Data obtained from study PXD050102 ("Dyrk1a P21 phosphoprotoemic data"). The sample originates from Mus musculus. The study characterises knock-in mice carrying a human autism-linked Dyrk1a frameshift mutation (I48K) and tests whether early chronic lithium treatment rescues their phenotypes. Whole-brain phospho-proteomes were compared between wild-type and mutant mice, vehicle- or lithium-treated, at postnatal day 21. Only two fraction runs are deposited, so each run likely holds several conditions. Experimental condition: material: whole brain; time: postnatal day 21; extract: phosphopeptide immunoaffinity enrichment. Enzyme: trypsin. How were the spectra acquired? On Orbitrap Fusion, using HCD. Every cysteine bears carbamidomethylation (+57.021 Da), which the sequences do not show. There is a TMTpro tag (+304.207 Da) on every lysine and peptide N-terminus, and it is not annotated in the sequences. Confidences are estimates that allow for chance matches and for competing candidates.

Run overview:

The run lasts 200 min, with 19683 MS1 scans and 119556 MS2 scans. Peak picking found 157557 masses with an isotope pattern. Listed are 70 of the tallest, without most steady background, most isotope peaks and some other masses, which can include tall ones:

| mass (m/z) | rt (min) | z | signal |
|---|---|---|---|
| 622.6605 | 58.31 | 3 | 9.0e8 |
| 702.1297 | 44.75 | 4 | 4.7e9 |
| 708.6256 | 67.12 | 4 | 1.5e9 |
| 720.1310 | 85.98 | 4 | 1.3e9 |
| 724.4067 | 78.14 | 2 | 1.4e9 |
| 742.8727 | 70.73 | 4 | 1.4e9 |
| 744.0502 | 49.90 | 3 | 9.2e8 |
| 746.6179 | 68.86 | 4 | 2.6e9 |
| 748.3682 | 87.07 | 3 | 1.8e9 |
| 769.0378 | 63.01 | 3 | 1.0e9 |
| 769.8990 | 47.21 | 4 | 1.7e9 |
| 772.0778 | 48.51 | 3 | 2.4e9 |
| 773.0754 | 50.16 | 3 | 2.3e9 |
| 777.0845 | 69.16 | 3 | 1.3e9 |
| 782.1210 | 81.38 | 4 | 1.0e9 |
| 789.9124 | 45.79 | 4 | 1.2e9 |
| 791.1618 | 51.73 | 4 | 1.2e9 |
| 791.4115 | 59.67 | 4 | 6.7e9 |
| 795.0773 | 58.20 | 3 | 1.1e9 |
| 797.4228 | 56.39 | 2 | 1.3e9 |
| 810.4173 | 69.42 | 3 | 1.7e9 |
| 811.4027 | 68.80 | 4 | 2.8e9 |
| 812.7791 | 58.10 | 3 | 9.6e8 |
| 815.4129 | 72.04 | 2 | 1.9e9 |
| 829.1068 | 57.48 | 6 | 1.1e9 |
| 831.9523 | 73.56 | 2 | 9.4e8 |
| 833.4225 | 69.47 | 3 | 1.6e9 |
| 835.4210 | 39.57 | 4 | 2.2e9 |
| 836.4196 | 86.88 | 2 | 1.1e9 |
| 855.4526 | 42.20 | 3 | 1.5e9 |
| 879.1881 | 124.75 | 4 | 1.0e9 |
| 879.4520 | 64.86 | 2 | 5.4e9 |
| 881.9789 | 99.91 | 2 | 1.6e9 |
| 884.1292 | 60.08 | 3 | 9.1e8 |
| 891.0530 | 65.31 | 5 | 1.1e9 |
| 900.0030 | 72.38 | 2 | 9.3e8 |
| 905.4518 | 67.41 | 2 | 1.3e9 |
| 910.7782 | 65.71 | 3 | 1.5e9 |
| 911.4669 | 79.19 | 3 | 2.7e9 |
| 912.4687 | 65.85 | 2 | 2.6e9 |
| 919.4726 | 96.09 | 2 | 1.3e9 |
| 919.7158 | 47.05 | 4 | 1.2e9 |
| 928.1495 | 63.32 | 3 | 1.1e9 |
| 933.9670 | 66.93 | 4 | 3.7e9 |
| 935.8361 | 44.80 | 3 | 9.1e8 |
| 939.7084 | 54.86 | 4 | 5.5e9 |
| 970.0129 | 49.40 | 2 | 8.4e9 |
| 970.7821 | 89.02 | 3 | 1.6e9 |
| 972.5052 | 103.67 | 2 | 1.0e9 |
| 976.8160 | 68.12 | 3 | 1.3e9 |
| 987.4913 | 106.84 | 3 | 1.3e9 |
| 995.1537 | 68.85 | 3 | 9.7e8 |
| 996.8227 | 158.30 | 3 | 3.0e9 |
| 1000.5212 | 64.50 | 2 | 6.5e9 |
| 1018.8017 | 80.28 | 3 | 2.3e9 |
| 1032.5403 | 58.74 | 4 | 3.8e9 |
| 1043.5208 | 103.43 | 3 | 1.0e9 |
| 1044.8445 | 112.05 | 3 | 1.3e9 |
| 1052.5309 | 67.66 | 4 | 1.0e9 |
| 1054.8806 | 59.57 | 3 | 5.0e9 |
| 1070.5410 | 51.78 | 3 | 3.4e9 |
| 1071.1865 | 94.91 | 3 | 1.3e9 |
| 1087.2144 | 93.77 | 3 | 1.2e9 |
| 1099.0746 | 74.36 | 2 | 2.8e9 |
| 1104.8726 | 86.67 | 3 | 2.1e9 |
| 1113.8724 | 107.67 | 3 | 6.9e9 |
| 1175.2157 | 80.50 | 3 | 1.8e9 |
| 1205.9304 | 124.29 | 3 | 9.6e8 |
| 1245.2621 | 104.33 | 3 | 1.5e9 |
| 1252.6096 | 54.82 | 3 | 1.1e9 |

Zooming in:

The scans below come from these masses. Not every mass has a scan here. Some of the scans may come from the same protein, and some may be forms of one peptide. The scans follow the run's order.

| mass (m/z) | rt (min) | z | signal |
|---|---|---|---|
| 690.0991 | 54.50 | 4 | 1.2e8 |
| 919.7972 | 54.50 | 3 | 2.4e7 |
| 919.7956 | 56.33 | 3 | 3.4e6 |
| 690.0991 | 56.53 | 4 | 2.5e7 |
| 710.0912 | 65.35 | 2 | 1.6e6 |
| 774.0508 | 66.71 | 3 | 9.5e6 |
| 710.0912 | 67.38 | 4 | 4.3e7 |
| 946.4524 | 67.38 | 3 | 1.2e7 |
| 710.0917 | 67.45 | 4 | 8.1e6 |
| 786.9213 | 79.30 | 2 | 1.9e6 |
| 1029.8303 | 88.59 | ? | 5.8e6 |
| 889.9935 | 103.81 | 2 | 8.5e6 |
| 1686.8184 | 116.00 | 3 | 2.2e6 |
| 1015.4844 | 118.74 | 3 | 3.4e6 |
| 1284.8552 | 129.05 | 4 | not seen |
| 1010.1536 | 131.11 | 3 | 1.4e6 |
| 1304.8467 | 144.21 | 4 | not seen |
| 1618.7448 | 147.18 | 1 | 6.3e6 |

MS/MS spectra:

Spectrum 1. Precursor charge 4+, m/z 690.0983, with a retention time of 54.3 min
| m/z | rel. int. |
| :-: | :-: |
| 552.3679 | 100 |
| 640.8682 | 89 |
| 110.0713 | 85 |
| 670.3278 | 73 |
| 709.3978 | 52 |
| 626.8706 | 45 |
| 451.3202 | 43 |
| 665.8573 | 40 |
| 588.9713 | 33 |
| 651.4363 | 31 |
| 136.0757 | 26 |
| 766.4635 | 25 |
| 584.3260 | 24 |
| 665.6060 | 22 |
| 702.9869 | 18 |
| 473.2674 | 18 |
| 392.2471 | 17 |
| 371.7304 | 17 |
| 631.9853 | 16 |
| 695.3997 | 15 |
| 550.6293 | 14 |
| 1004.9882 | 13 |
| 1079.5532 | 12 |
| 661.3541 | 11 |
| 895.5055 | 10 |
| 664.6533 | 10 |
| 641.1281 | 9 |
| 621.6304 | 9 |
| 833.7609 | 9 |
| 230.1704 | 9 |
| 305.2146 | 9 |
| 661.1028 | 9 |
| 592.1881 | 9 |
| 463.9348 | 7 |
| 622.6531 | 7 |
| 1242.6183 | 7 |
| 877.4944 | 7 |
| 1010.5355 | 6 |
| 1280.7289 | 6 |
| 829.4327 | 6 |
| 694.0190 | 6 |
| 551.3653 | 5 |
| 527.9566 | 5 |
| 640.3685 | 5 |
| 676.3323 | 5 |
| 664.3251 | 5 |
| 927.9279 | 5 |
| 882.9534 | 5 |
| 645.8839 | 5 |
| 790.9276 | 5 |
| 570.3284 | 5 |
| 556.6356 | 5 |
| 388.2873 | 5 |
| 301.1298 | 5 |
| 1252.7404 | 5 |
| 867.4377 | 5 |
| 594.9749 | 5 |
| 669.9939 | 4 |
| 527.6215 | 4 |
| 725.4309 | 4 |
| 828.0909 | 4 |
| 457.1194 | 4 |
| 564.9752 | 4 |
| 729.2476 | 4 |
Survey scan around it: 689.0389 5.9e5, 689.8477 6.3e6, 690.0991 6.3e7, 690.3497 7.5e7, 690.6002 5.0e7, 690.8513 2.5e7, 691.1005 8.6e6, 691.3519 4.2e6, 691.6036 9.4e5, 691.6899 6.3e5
Interpretation: SPPRPSPGSLHYS(ph)DEDVTK (confidence 99%)
Assigned peaks: 110.0713 [imm H], 136.0757 [imm Y], 301.1298 [int. HY], 305.2146 [whole tag], 371.7304 [b4^2+], 392.2471 [b1], 451.3202 [y1], 473.2674 [b11^3+], 527.6215 [b12^3+], 527.9566 [b12^3+ isotope], 552.3679 [y2], 584.3260 [b9^2+], 621.6304 [b14^3+], 640.8682 [b10^2+], 651.4363 [y3], 665.6060 [prec-H3PO4^4+], 665.8573 [prec-H3PO4^4+ isotope], 702.9869 [b16^3+], 709.3978 [b11^2+], 725.4309 [b4-NH3], 766.4635 [y4], 790.9276 [b12^2+], 867.4377 [y13-H3PO4^2+], 877.4944 [y5-H2O], 882.9534 [b14-H3PO4^2+], 895.5055 [y5], 1004.9882 [b16-H3PO4^2+], 1010.5355 [y6], 1079.5532 [y7-H3PO4], 1242.6183 [y8-H3PO4], 1252.7404 [a10], 1280.7289 [b10]

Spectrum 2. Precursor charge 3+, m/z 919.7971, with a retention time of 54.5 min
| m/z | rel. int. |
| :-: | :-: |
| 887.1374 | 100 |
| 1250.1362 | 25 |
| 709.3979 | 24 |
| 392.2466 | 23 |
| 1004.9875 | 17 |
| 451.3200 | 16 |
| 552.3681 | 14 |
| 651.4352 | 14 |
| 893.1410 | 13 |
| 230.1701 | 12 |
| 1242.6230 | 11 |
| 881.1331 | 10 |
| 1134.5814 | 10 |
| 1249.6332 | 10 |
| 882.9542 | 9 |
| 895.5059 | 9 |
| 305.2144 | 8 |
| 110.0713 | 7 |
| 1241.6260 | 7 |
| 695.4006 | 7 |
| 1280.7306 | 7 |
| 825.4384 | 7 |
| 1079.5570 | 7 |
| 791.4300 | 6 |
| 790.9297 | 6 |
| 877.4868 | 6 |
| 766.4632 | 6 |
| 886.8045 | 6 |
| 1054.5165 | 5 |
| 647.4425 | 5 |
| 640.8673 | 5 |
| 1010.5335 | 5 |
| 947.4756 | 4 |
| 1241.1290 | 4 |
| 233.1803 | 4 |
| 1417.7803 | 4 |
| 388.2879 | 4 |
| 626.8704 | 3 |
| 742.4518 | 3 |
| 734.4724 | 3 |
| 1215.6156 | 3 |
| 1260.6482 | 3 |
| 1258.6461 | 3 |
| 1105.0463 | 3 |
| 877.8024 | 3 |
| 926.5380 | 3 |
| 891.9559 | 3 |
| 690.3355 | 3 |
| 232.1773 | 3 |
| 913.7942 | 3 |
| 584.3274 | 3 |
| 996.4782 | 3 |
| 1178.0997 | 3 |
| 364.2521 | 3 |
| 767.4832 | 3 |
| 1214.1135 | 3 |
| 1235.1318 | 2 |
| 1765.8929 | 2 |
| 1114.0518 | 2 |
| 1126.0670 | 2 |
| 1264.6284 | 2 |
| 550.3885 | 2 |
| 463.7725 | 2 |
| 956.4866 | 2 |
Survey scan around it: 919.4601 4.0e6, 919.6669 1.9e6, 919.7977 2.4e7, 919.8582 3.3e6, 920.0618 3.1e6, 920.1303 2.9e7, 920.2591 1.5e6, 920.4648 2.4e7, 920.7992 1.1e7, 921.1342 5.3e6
The same neutral mass as scan 1, at another charge and at about the same time. The peaks in common include scan 1's b11^2+, b12^2+, y1, y2, y3, y4, y5 and y6.
Interpretation: SPPRPSPGSLHYS(ph)DEDVTK (confidence 99%)
Assigned peaks: 110.0713 [imm H], 305.2144 [whole tag], 364.2521 [a1], 392.2466 [b1], 451.3200 [y1], 463.7725 [b6^2+], 552.3681 [y2], 584.3274 [b9^2+], 640.8673 [b10^2+], 651.4352 [y3], 690.3355 [y9-H3PO4^2+], 709.3979 [b11^2+], 742.4518 [b4], 766.4632 [y4], 790.9297 [b12^2+], 791.4300 [b12^2+ isotope], 825.4384 [b13-H3PO4^2+], 877.4868 [y5-H2O], 882.9542 [b14-H3PO4^2+], 887.1374 [prec-H3PO4^3+], 895.5059 [y5], 913.7942 [prec-H2O^3+], 926.5380 [b6], 947.4756 [b15-H3PO4^2+], 1004.9875 [b16-H3PO4^2+], 1010.5335 [y6], 1054.5165 [b17-H3PO4^2+], 1079.5570 [y7-H3PO4], 1105.0463 [b18-H3PO4^2+], 1134.5814 [y18-H3PO4^2+], 1242.6230 [y8-H3PO4], 1280.7306 [b10], 1417.7803 [b11]

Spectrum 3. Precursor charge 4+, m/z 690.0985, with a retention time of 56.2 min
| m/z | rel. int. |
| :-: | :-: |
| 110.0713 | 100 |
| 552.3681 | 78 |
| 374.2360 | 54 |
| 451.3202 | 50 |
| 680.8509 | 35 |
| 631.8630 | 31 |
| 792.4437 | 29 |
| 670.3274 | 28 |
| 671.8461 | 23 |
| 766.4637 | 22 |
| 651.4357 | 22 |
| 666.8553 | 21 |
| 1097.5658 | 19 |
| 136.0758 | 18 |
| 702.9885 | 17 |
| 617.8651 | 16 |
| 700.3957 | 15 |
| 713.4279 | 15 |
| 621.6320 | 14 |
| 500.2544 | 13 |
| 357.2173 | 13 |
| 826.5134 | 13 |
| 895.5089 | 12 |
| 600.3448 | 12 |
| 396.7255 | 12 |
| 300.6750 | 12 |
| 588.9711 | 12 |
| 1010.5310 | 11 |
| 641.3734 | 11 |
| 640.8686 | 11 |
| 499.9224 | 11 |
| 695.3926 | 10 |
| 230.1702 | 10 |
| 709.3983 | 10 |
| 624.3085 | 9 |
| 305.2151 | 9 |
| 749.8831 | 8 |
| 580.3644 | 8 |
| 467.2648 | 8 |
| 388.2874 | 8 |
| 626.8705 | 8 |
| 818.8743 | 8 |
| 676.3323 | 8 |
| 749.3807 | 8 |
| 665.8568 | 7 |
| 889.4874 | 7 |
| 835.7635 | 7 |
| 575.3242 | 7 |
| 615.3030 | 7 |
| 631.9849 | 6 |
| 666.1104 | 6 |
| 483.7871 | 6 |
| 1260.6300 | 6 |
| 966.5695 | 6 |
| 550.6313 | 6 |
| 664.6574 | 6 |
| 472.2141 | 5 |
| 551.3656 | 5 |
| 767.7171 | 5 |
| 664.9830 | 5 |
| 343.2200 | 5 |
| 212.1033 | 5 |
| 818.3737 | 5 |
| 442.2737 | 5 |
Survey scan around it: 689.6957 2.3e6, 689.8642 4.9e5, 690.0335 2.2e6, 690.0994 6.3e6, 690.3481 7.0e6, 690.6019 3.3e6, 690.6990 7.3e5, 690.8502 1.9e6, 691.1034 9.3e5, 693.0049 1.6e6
The same precursor as scan 1, but 2 min later. A modification may sit on another residue here, which would move the fragments between the two sites. The peaks in common include that scan's b14^3+, b16^3+, y1, y2, y3, y4, y5 and y6.
Interpretation: S(ph)PPRPSPGSLHYSDEDVTK (confidence 98%)
Assigned peaks: 110.0713 [imm H], 136.0758 [imm Y], 305.2151 [whole tag], 451.3202 [y1], 472.2141 [b1], 499.9224 [b11^3+], 500.2544 [b11^3+ isotope], 552.3681 [y2], 575.3242 [b9-H3PO4^2+], 615.3030 [b9-H2O^2+], 621.6320 [b14^3+], 624.3085 [b9^2+], 631.8630 [b10-H3PO4^2+], 651.4357 [y3], 671.8461 [b10-H2O^2+], 680.8509 [b10^2+], 700.3957 [b11-H3PO4^2+], 702.9885 [b16^3+], 749.3807 [b11^2+], 749.8831 [b11^2+ isotope], 766.4637 [y4], 895.5089 [y5], 1010.5310 [y6], 1097.5658 [y7], 1260.6300 [y8]

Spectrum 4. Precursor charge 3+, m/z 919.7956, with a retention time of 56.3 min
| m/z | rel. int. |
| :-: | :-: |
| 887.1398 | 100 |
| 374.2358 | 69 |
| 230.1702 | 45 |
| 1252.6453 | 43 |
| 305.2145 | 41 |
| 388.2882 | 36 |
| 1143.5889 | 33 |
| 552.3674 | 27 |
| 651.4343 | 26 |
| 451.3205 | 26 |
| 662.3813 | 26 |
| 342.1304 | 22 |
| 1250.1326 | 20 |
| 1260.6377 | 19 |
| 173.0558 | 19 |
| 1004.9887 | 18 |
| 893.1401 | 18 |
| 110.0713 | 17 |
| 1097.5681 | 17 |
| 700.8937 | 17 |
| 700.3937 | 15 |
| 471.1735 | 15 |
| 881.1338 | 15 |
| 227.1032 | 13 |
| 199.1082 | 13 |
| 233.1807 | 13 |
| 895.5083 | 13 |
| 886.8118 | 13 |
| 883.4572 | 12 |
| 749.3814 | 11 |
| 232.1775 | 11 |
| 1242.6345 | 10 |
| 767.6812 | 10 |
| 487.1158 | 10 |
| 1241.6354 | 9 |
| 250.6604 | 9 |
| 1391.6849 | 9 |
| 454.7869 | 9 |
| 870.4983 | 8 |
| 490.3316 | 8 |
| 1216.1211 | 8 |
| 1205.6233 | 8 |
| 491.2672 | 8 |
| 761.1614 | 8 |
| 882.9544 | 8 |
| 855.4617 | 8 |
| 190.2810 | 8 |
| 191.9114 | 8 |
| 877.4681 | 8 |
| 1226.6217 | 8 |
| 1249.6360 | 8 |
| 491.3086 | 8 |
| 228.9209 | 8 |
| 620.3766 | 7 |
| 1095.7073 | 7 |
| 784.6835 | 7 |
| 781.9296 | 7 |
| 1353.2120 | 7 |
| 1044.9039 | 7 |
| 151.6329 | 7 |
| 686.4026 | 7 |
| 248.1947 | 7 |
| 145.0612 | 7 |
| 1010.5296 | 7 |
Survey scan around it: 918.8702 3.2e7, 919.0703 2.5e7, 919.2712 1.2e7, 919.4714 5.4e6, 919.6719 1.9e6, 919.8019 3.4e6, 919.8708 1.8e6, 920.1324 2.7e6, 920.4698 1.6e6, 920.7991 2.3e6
Same neutral mass as scan 3, in a different charge state and at about the same time. Recurring here: that scan's b11^2+, y1, y2, y3, y5, y6, y7 and y8.
Interpretation: S(ph)PPRPSPGSLHYSDEDVTK (confidence 90%)
Assigned peaks: 110.0713 [imm H], 305.2145 [whole tag], 451.3205 [y1], 552.3674 [y2], 651.4343 [y3], 700.3937 [b11-H3PO4^2+], 700.8937 [b11-H3PO4^2+ isotope], 749.3814 [b11^2+], 781.9296 [b12-H3PO4^2+], 882.9544 [b14-H3PO4^2+], 883.4572 [b14-H3PO4^2+ isotope], 887.1398 [prec-H3PO4^3+], 895.5083 [y5], 1004.9887 [b16-H3PO4^2+], 1010.5296 [y6], 1097.5681 [y7], 1143.5889 [y18^2+], 1260.6377 [y8]

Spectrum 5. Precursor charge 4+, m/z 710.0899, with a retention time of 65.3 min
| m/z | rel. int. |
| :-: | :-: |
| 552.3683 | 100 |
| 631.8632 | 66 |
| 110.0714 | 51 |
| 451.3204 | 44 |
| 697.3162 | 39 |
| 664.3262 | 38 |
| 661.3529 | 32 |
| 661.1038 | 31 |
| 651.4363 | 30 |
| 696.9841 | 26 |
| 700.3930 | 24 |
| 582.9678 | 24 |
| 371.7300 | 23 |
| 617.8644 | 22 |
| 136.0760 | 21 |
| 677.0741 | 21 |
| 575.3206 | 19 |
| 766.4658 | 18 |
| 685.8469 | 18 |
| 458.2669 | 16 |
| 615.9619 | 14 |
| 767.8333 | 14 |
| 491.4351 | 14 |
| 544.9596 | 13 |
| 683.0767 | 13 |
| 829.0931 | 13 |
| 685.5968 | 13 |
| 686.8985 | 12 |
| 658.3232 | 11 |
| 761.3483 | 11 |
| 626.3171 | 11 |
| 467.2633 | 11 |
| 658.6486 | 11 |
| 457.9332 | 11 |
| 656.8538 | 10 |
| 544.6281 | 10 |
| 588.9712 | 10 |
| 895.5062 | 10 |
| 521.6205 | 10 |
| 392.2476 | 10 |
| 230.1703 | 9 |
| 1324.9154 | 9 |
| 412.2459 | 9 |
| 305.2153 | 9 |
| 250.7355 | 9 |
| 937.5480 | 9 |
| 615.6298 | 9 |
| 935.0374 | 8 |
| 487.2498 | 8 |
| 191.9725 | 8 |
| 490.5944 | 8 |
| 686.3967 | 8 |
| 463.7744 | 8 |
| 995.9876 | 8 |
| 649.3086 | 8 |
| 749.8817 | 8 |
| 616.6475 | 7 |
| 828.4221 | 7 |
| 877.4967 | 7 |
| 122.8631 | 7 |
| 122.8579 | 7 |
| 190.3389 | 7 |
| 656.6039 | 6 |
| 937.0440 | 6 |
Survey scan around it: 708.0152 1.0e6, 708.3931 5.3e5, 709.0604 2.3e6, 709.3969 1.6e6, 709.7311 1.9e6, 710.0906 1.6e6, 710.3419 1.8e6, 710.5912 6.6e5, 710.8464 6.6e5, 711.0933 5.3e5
Relative to scan 2, the neutral mass is about 79.96 Da heavier. Shared peaks include scan 2's b1, b6^2+, y1, y2, y3, y4 and y5.
Interpretation: SPPRPSPGS(ph)LHYS(ph)DEDVTK (confidence 55%) / SPPRPSPGS(ph)LHY(ph)SDEDVTK (confidence 30%) / SPPRPS(ph)PGSLHYS(ph)DEDVTK (confidence 10%) / SPPRPS(ph)PGSLHY(ph)SDEDVTK (confidence 5%)
The site of the modification is ambiguous.
Assigned peaks (top candidate): 110.0714 [imm H], 136.0760 [imm Y], 305.2153 [whole tag], 371.7300 [b4^2+], 392.2476 [b1], 451.3204 [y1], 463.7744 [b6^2+], 552.3683 [y2], 575.3206 [b9-H3PO4^2+], 631.8632 [b10-H3PO4^2+], 651.4363 [y3], 685.5968 [prec-H3PO4^4+], 685.8469 [prec-H3PO4^4+ isotope], 700.3930 [b11-H3PO4^2+], 766.4658 [y4], 877.4967 [y5-H2O], 895.5062 [y5]

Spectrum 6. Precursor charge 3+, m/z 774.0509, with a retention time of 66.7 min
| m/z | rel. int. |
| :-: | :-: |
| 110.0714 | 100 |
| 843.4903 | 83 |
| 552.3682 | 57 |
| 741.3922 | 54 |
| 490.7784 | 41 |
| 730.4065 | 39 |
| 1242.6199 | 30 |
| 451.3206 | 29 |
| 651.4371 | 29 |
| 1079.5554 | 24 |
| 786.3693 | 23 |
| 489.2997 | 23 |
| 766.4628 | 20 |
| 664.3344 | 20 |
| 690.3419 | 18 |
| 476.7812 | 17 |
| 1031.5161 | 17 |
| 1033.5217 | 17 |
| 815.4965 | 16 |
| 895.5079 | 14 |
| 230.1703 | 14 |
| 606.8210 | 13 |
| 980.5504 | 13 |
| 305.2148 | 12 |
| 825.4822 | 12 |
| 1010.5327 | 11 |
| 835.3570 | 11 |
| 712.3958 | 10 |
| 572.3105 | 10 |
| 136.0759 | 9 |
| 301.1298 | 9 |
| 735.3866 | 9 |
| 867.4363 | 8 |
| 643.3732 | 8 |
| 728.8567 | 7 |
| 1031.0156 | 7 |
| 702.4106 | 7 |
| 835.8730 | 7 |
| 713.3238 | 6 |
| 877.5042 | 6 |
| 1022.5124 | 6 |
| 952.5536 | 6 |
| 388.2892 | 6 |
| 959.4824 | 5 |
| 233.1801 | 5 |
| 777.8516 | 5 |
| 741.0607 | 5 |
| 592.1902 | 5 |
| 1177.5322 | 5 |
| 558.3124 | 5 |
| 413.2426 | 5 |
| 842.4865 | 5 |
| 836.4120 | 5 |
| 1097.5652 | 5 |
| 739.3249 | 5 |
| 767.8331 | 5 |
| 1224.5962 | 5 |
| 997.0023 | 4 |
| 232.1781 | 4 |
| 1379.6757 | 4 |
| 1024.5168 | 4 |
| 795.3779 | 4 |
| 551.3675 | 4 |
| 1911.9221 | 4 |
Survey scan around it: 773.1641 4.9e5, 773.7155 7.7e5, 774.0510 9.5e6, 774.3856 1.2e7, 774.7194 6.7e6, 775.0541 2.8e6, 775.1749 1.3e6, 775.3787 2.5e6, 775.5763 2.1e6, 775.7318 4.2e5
Against scan 1, this peptide measures about 437.23 Da lighter. The peaks in common include scan 1's y1, y2, y3, y4, y5 and y6. Shifted by that mass, divided by the ion's charge: that scan's b10 to 843.4903 (b6 here), b11^2+ to 490.7784 (b7^2+ here), b12^2+ to 572.3105 (b8^2+ here).
Interpretation: PSPGSLHYS(ph)DEDVTK (confidence 99%)
Assigned peaks: 110.0714 [imm H], 136.0759 [imm Y], 301.1298 [int. HY], 305.2148 [whole tag], 451.3206 [y1], 489.2997 [b2], 490.7784 [b7^2+], 552.3682 [y2], 572.3105 [b8^2+], 606.8210 [b9-H3PO4^2+], 643.3732 [b4], 651.4371 [y3], 664.3344 [b10-H3PO4^2+], 690.3419 [y9-H3PO4^2+], 702.4106 [a5], 712.3958 [b5-H2O], 713.3238 [b10^2+], 728.8567 [b11-H3PO4^2+], 730.4065 [b5], 739.3249 [y9^2+], 741.3922 [prec-H3PO4^3+], 766.4628 [y4], 777.8516 [b11^2+], 786.3693 [b12-H3PO4^2+], 815.4965 [a6], 825.4822 [b6-H2O], 835.3570 [b12^2+], 843.4903 [b6], 867.4363 [y13-H3PO4^2+], 877.5042 [y5-H2O], 895.5079 [y5], 952.5536 [a7], 980.5504 [b7], 1010.5327 [y6], 1079.5554 [y7-H3PO4], 1177.5322 [y7], 1242.6199 [y8-H3PO4], 1379.6757 [y9-H3PO4]

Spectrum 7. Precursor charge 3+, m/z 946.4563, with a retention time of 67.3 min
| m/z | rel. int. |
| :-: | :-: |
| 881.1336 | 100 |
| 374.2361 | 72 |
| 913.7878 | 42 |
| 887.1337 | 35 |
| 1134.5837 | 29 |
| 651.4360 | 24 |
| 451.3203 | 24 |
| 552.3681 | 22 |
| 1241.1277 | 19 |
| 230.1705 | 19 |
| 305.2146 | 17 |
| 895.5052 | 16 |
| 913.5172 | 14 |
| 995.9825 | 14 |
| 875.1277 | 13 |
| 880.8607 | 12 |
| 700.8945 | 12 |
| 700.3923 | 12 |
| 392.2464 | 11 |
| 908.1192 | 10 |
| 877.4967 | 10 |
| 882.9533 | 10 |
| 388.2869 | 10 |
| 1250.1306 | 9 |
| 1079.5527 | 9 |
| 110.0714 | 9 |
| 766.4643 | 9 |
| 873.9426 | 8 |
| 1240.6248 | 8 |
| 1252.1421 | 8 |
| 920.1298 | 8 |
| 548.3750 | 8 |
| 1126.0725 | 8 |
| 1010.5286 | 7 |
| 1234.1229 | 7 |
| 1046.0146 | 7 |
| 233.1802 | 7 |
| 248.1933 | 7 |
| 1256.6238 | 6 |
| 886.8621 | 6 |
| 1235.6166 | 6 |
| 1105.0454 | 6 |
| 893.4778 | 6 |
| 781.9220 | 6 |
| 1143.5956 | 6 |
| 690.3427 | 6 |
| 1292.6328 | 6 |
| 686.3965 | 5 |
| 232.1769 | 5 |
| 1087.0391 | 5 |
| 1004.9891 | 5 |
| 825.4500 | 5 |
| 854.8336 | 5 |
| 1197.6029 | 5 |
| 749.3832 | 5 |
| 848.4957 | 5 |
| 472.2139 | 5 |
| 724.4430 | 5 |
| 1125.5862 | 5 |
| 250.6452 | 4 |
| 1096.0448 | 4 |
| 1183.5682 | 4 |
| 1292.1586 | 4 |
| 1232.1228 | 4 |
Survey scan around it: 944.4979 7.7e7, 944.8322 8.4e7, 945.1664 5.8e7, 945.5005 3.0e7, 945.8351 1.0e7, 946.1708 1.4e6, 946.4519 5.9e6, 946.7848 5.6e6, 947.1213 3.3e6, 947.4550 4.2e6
Relative to scan 2, the neutral mass is about 79.98 Da heavier. Shared peaks include scan 2's y1, y2, y3, y4, y5 and y6. Shifted by that mass, divided by the ion's charge: scan 2's b1 to 472.2139, b11^2+ to 749.3832.
Interpretation: S(ph)PPRPSPGSLHYS(ph)DEDVTK (confidence 99%)
Assigned peaks: 110.0714 [imm H], 305.2146 [whole tag], 451.3203 [y1], 472.2139 [b1], 552.3681 [y2], 651.4360 [y3], 690.3427 [y9-H3PO4^2+], 700.3923 [b11-H3PO4^2+], 700.8945 [b11-H3PO4^2+ isotope], 724.4430 [b4-H3PO4], 749.3832 [b11^2+], 766.4643 [y4], 781.9220 [b12-H3PO4^2+], 877.4967 [y5-H2O], 895.5052 [y5], 913.7878 [prec-H3PO4^3+], 1010.5286 [y6], 1079.5527 [y7-H3PO4], 1134.5837 [y18-H3PO4^2+], 1183.5682 [y18^2+]

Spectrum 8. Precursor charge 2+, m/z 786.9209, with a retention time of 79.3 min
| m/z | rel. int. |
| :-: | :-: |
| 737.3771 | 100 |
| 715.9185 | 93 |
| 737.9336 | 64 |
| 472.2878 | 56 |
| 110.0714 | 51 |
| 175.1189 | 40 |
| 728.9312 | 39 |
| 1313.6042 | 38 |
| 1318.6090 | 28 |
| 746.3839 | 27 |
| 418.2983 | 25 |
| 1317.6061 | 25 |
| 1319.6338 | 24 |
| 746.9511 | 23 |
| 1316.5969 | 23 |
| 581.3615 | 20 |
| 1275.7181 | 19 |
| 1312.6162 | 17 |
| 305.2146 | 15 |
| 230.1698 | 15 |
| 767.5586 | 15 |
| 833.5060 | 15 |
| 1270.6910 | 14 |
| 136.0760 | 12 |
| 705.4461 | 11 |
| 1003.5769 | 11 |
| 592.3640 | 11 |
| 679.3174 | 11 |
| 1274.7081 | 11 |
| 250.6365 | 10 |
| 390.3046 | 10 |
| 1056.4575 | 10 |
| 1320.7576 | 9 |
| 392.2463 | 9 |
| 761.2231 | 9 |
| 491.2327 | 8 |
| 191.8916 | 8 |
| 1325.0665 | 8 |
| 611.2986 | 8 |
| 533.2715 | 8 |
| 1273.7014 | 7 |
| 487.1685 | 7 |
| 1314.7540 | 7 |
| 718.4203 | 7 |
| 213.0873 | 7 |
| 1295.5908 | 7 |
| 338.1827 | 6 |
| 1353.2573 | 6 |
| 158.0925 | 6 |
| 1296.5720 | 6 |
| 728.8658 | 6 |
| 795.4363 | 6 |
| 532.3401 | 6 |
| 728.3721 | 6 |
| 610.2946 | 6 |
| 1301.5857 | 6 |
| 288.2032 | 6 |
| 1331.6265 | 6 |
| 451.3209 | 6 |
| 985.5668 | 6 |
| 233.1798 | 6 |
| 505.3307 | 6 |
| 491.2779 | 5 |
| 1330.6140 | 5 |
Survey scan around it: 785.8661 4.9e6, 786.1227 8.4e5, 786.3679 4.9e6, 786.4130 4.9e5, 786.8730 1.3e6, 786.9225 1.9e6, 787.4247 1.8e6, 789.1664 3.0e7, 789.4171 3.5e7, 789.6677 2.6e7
Interpretation: SISIQTS(ph)PSLR (confidence 90%) / SISIQT(ph)SPSLR (confidence 5%)
The site of the modification is ambiguous.
Assigned peaks (top candidate): 158.0925 [y1-NH3], 175.1189 [y1], 288.2032 [y2], 305.2146 [whole tag], 392.2463 [b1], 472.2878 [y4], 505.3307 [b2], 592.3640 [b3], 705.4461 [b4], 737.9336 [prec-H3PO4^2+], 833.5060 [b5], 1003.5769 [b7-H3PO4]

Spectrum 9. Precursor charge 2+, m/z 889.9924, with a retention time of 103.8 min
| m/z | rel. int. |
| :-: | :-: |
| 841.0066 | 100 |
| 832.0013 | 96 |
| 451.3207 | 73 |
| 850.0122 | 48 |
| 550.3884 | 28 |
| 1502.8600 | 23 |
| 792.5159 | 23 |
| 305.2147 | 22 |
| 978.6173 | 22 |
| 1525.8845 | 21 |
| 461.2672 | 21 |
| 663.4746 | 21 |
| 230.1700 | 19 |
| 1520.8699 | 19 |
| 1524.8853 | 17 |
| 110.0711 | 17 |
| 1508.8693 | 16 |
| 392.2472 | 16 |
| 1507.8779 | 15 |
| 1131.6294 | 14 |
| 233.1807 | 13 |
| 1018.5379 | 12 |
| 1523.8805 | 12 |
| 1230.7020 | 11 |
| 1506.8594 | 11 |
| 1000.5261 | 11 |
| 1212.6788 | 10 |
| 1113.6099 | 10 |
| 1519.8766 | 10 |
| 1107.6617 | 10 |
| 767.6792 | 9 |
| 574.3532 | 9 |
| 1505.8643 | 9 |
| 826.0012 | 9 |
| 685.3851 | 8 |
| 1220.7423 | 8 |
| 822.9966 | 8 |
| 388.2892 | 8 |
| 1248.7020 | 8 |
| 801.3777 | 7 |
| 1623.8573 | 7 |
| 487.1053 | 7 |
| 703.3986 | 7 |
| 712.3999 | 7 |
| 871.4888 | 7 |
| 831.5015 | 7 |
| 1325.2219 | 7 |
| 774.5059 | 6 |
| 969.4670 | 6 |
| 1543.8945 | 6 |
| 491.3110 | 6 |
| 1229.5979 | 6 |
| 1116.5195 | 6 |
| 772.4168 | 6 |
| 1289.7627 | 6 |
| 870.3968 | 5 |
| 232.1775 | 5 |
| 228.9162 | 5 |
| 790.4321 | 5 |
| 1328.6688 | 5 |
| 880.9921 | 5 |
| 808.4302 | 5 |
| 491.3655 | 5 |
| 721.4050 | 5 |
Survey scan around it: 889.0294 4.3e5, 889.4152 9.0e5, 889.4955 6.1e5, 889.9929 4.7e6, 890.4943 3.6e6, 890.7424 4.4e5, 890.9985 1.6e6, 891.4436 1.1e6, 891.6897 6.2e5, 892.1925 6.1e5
Interpretation: SS(ph)LESVELVK (confidence 99%)
Assigned peaks: 305.2147 [whole tag], 392.2472 [b1], 451.3207 [y1], 461.2672 [b2-H3PO4], 550.3884 [y2], 574.3532 [b3-H3PO4], 663.4746 [y3], 703.3986 [b4-H3PO4], 774.5059 [y4-H2O], 790.4321 [b5-H3PO4], 792.5159 [y4], 801.3777 [b4], 841.0066 [prec-H3PO4^2+], 870.3968 [b5-H2O], 880.9921 [prec-H2O^2+], 969.4670 [b6-H2O], 978.6173 [y6], 1018.5379 [b7-H3PO4], 1107.6617 [y7], 1116.5195 [b7], 1131.6294 [b8-H3PO4], 1220.7423 [y8], 1229.5979 [b8], 1230.7020 [b9-H3PO4], 1289.7627 [y9-H3PO4], 1328.6688 [b9]

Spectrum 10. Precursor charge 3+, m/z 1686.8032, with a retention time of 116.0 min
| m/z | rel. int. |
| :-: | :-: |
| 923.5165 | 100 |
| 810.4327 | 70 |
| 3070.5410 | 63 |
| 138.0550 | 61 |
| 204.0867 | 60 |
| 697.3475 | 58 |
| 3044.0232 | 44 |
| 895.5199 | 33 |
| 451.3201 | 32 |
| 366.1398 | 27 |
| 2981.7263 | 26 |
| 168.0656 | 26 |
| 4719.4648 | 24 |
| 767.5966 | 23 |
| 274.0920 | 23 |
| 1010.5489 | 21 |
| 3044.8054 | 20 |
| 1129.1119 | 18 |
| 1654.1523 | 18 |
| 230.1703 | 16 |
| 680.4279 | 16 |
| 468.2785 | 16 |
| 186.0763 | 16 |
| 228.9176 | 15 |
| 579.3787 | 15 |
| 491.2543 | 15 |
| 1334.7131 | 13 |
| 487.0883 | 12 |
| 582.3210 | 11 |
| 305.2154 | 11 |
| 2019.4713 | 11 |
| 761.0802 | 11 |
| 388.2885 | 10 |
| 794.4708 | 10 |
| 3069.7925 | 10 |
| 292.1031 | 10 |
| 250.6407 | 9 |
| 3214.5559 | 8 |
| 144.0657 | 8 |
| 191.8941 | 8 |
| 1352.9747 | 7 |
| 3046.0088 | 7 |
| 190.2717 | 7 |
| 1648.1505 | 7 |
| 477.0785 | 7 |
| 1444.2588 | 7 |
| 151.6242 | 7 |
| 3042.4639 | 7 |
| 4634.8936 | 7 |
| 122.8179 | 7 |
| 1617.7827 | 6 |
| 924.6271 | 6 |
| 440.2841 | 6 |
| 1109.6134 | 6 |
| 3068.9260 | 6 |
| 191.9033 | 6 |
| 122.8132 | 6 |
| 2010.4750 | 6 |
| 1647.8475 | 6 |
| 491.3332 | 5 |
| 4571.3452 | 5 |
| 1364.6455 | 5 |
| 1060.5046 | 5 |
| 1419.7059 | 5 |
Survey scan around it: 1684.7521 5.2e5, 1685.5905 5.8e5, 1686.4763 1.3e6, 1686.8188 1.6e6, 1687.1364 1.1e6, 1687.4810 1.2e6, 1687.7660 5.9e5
Interpretation: YNDLIPAESSSLTEKPSEIS(ph)DSQGSDSEYEVDTNTQK isolated at M+2 (confidence 25%) / YNDLIPAESSSLTEKPSEISDS(ph)QGSDSEYEVDTNTQK isolated at M+2 (confidence 20%) / YNDLIPAESSSLTEKPSEISDSQGS(ph)DSEYEVDTNTQK isolated at M+2 (confidence 20%) / YNDLIPAESSSLTEKPS(ph)EISDSQGSDSEYEVDTNTQK isolated at M+2 (confidence 15%)
The site of the modification is ambiguous.
Assigned peaks (top candidate): 305.2154 [whole tag], 440.2841 [a1], 451.3201 [y1], 468.2785 [b1], 579.3787 [y2], 582.3210 [b2], 680.4279 [y3], 697.3475 [b3], 794.4708 [y4], 810.4327 [b4], 895.5199 [y5], 923.5165 [b5], 1010.5489 [y6], 1109.6134 [y7], 1129.1119 [b15^2+], 1617.7827 [y11]

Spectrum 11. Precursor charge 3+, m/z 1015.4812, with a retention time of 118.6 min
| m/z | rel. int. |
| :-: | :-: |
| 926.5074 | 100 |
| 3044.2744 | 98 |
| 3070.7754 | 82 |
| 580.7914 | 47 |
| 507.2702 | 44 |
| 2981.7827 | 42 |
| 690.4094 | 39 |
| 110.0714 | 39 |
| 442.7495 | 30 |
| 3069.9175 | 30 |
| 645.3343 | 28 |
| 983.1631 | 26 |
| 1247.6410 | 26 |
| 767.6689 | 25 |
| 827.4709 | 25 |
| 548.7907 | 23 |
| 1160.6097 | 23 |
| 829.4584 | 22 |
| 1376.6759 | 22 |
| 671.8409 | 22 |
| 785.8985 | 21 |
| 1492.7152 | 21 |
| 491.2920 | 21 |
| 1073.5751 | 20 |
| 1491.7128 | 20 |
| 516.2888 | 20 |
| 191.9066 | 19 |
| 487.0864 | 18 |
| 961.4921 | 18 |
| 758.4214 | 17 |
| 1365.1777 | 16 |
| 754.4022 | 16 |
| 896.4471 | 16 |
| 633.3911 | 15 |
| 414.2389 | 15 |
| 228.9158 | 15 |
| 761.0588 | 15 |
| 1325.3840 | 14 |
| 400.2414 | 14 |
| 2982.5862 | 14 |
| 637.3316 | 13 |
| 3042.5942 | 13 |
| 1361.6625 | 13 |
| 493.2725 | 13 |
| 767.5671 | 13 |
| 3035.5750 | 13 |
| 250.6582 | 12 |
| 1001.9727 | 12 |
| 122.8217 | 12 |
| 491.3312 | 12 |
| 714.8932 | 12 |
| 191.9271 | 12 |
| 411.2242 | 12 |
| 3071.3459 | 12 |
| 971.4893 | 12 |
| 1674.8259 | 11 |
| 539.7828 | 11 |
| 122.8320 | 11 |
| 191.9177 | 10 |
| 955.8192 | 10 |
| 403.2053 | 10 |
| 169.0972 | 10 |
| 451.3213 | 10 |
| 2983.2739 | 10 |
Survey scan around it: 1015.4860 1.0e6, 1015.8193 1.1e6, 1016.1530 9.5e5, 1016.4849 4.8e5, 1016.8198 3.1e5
Interpretation: SGALGHGEM(ox)LS(ph)LDESSFPALELNNR (confidence 99%)
Assigned peaks: 110.0714 [imm H], 169.0972 [int. PA], 403.2053 [y3], 411.2242 [int. PALE], 414.2389 [b6^2+], 442.7495 [b7^2+], 507.2702 [b8^2+], 516.2888 [y4], 580.7914 [b9^2+], 633.3911 [b4], 637.3316 [b10^2+], 645.3343 [y5], 671.8409 [b11-H3PO4^2+], 690.4094 [b5], 758.4214 [y6], 785.8985 [b13-H3PO4^2+], 827.4709 [b6], 829.4584 [y7], 926.5074 [y8], 1073.5751 [y9], 1160.6097 [y10], 1247.6410 [y11], 1376.6759 [y12], 1491.7128 [y13], 1492.7152 [y13 isotope]

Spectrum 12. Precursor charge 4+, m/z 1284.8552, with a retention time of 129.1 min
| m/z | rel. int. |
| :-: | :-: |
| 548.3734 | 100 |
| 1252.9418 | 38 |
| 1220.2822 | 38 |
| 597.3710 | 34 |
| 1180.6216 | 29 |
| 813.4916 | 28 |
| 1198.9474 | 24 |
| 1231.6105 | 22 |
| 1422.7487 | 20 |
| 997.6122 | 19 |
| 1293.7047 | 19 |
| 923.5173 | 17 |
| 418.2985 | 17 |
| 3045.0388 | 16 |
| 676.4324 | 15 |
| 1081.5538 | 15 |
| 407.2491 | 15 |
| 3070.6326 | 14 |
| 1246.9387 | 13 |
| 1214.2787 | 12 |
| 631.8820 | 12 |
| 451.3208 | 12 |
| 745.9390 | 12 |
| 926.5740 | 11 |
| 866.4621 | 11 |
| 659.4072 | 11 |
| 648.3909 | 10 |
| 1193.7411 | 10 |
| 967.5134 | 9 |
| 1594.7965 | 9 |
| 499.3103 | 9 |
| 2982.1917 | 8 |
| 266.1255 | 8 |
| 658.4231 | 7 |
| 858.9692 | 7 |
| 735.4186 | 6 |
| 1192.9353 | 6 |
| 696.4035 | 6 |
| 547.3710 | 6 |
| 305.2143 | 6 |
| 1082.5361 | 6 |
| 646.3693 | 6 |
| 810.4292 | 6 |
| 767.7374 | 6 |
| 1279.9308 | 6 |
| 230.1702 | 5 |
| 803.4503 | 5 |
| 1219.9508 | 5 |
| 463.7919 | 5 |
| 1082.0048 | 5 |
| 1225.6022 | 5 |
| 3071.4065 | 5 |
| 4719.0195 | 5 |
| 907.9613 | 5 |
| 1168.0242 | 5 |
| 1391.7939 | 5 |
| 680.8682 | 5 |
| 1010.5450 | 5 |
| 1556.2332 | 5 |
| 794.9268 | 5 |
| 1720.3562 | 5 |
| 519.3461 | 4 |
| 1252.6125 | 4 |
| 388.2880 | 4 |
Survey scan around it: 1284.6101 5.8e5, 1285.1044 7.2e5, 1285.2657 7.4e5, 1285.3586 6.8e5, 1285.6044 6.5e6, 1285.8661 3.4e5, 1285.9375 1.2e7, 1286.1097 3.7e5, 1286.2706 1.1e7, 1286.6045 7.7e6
Interpretation: no confident match

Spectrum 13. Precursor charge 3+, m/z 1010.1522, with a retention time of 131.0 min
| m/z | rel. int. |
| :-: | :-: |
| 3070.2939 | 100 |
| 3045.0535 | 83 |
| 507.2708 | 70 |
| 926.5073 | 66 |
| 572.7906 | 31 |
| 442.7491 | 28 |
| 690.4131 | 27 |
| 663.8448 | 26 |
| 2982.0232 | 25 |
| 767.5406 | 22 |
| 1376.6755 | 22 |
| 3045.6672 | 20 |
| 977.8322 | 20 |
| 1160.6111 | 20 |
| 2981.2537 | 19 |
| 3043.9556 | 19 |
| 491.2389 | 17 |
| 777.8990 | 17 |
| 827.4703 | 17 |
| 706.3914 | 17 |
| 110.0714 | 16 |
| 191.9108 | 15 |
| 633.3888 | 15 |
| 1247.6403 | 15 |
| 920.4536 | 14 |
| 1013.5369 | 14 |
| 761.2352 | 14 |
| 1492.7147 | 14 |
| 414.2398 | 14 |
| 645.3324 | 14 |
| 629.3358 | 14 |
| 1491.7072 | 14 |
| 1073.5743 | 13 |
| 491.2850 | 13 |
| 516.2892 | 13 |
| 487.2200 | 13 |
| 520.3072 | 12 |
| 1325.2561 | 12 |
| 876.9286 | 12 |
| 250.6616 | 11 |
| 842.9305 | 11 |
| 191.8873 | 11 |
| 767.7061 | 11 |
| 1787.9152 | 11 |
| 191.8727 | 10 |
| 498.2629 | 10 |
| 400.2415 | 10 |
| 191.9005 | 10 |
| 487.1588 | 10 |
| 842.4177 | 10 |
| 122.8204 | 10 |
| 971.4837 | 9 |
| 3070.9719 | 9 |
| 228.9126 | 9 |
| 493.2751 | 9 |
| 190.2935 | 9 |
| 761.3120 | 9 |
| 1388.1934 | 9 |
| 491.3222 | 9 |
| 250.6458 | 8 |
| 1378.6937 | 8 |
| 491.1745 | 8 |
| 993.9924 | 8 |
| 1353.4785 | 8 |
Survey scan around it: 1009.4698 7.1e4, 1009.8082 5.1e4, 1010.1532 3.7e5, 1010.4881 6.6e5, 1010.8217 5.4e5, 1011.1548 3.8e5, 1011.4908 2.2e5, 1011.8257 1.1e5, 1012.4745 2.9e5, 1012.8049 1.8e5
Relative to scan 11, the neutral mass is about 15.99 Da lighter. Recurring here: scan 11's y4, y5, y8, y9, y10, y11, y12 and y13. Moved by the same mass, divided by the ion's charge: scan 11's b9^2+ to 572.7906, b10^2+ to 629.3358.
Interpretation: SGALGHGEMLS(ph)LDESSFPALELNNR (confidence 99%)
Assigned peaks: 110.0714 [imm H], 414.2398 [b6^2+], 442.7491 [b7^2+], 498.2629 [b8-H2O^2+], 507.2708 [b8^2+], 516.2892 [y4], 520.3072 [b3], 572.7906 [b9^2+], 629.3358 [b10^2+], 633.3888 [b4], 645.3324 [y5], 663.8448 [b11-H3PO4^2+], 690.4131 [b5], 777.8990 [b13-H3PO4^2+], 827.4703 [b6], 842.4177 [b14-H3PO4^2+], 926.5073 [y8], 1013.5369 [b8], 1073.5743 [y9], 1160.6111 [y10], 1247.6403 [y11], 1376.6755 [y12], 1378.6937 [b24-H3PO4^2+], 1491.7072 [y13], 1492.7147 [y13 isotope]

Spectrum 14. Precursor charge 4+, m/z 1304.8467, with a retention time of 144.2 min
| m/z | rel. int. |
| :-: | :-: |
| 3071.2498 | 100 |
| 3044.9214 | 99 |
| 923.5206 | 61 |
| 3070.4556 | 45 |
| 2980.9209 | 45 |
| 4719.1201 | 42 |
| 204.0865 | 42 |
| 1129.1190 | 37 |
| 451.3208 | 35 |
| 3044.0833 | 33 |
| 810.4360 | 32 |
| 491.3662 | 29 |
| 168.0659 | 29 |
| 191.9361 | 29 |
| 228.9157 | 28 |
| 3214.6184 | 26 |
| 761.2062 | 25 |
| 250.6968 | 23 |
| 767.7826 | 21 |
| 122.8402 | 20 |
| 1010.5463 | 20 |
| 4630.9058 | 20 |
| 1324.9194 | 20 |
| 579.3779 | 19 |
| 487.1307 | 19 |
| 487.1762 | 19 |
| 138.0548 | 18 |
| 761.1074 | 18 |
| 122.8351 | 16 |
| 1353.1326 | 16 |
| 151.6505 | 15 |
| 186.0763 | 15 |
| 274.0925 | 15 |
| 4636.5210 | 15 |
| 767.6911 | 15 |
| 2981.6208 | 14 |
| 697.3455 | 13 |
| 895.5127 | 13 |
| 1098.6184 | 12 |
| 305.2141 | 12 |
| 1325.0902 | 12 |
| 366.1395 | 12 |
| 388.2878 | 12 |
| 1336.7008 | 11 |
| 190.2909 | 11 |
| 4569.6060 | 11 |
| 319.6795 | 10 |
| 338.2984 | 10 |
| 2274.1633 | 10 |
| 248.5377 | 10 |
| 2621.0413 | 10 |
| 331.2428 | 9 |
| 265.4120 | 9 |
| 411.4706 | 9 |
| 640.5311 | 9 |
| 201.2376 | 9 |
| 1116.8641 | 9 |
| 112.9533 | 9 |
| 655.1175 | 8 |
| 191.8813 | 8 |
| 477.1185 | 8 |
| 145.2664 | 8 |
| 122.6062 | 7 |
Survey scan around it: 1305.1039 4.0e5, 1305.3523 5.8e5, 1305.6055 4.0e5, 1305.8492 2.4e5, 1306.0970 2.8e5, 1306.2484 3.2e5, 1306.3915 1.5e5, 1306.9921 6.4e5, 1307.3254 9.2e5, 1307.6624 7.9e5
Interpretation: YNDLIPAESSSLTEKPSEIS(ph)DS(ph)QGSDS(ph)EYEVDTNTQK (confidence 5%) / YNDLIPAESSSLTEKPSEIS(ph)DS(ph)QGS(ph)DSEYEVDTNTQK (confidence 5%) / YNDLIPAESSSLTEKPS(ph)EIS(ph)DS(ph)QGSDSEYEVDTNTQK (confidence 5%) / YNDLIPAESSSLTEKPS(ph)EISDS(ph)QGSDS(ph)EYEVDTNTQK (confidence 5%)
The site of the modification is ambiguous.
Assigned peaks (top candidate): 305.2141 [whole tag], 451.3208 [y1], 579.3779 [y2], 697.3455 [b3], 810.4360 [b4], 895.5127 [y5], 923.5206 [b5], 1010.5463 [y6], 1129.1190 [b15^2+]

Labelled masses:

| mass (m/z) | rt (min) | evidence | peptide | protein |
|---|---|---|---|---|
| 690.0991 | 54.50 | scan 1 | SPPRPSPGSLHYS(ph)DEDVTK | Sdk2 |
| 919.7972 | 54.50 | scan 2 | SPPRPSPGSLHYS(ph)DEDVTK | Sdk2 |
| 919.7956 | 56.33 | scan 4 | S(ph)PPRPSPGSLHYSDEDVTK | Sdk2 |
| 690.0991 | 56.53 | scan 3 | S(ph)PPRPSPGSLHYSDEDVTK | Sdk2 |
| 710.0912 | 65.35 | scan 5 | SPPRPSPGS(ph)LHYS(ph)DEDVTK (site uncertain) | Sdk2 |
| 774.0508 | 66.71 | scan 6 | PSPGSLHYS(ph)DEDVTK | Sdk2 |
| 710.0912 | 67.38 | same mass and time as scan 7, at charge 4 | S(ph)PPRPSPGSLHYS(ph)DEDVTK | Sdk2 |
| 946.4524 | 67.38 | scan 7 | S(ph)PPRPSPGSLHYS(ph)DEDVTK | Sdk2 |
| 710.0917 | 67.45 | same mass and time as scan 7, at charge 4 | S(ph)PPRPSPGSLHYS(ph)DEDVTK | Sdk2 |
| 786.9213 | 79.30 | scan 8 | SISIQTS(ph)PSLR (site uncertain) | Insyn2b |
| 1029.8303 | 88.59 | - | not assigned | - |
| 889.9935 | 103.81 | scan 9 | SS(ph)LESVELVK | Insyn2b |
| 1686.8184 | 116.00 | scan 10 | YNDLIPAESSSLTEKPSEIS(ph)DSQGSDSEYEVDTNTQK isolated at M+2 (only a guess) | Sdk2, if the peptide is right |
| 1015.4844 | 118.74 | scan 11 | SGALGHGEM(ox)LS(ph)LDESSFPALELNNR | Sdk2 |
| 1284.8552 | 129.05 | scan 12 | not assigned | - |
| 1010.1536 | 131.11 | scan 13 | SGALGHGEMLS(ph)LDESSFPALELNNR | Sdk2 |
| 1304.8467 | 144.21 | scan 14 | YNDLIPAESSSLTEKPSEIS(ph)DS(ph)QGSDS(ph)EYEVDTNTQK (only a guess) | Sdk2, if the peptide is right |
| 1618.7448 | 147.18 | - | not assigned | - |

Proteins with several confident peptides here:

- Scans 1, 2, 3, 4, 5, 6, 7, 11 and 13: 3 peptides of Protein sidekick-2 (Sdk2, Q6V4S5). These scans cover residues 1976-2000 and 2018-2036 of its 2176 residues. Scans 10 and 14 may belong here too.
- Scans 8 and 9: 2 peptides of INSYN2B protein (Insyn2b, Q6GQV1). These scans cover residues 16-25 and 94-104 of its 535 residues.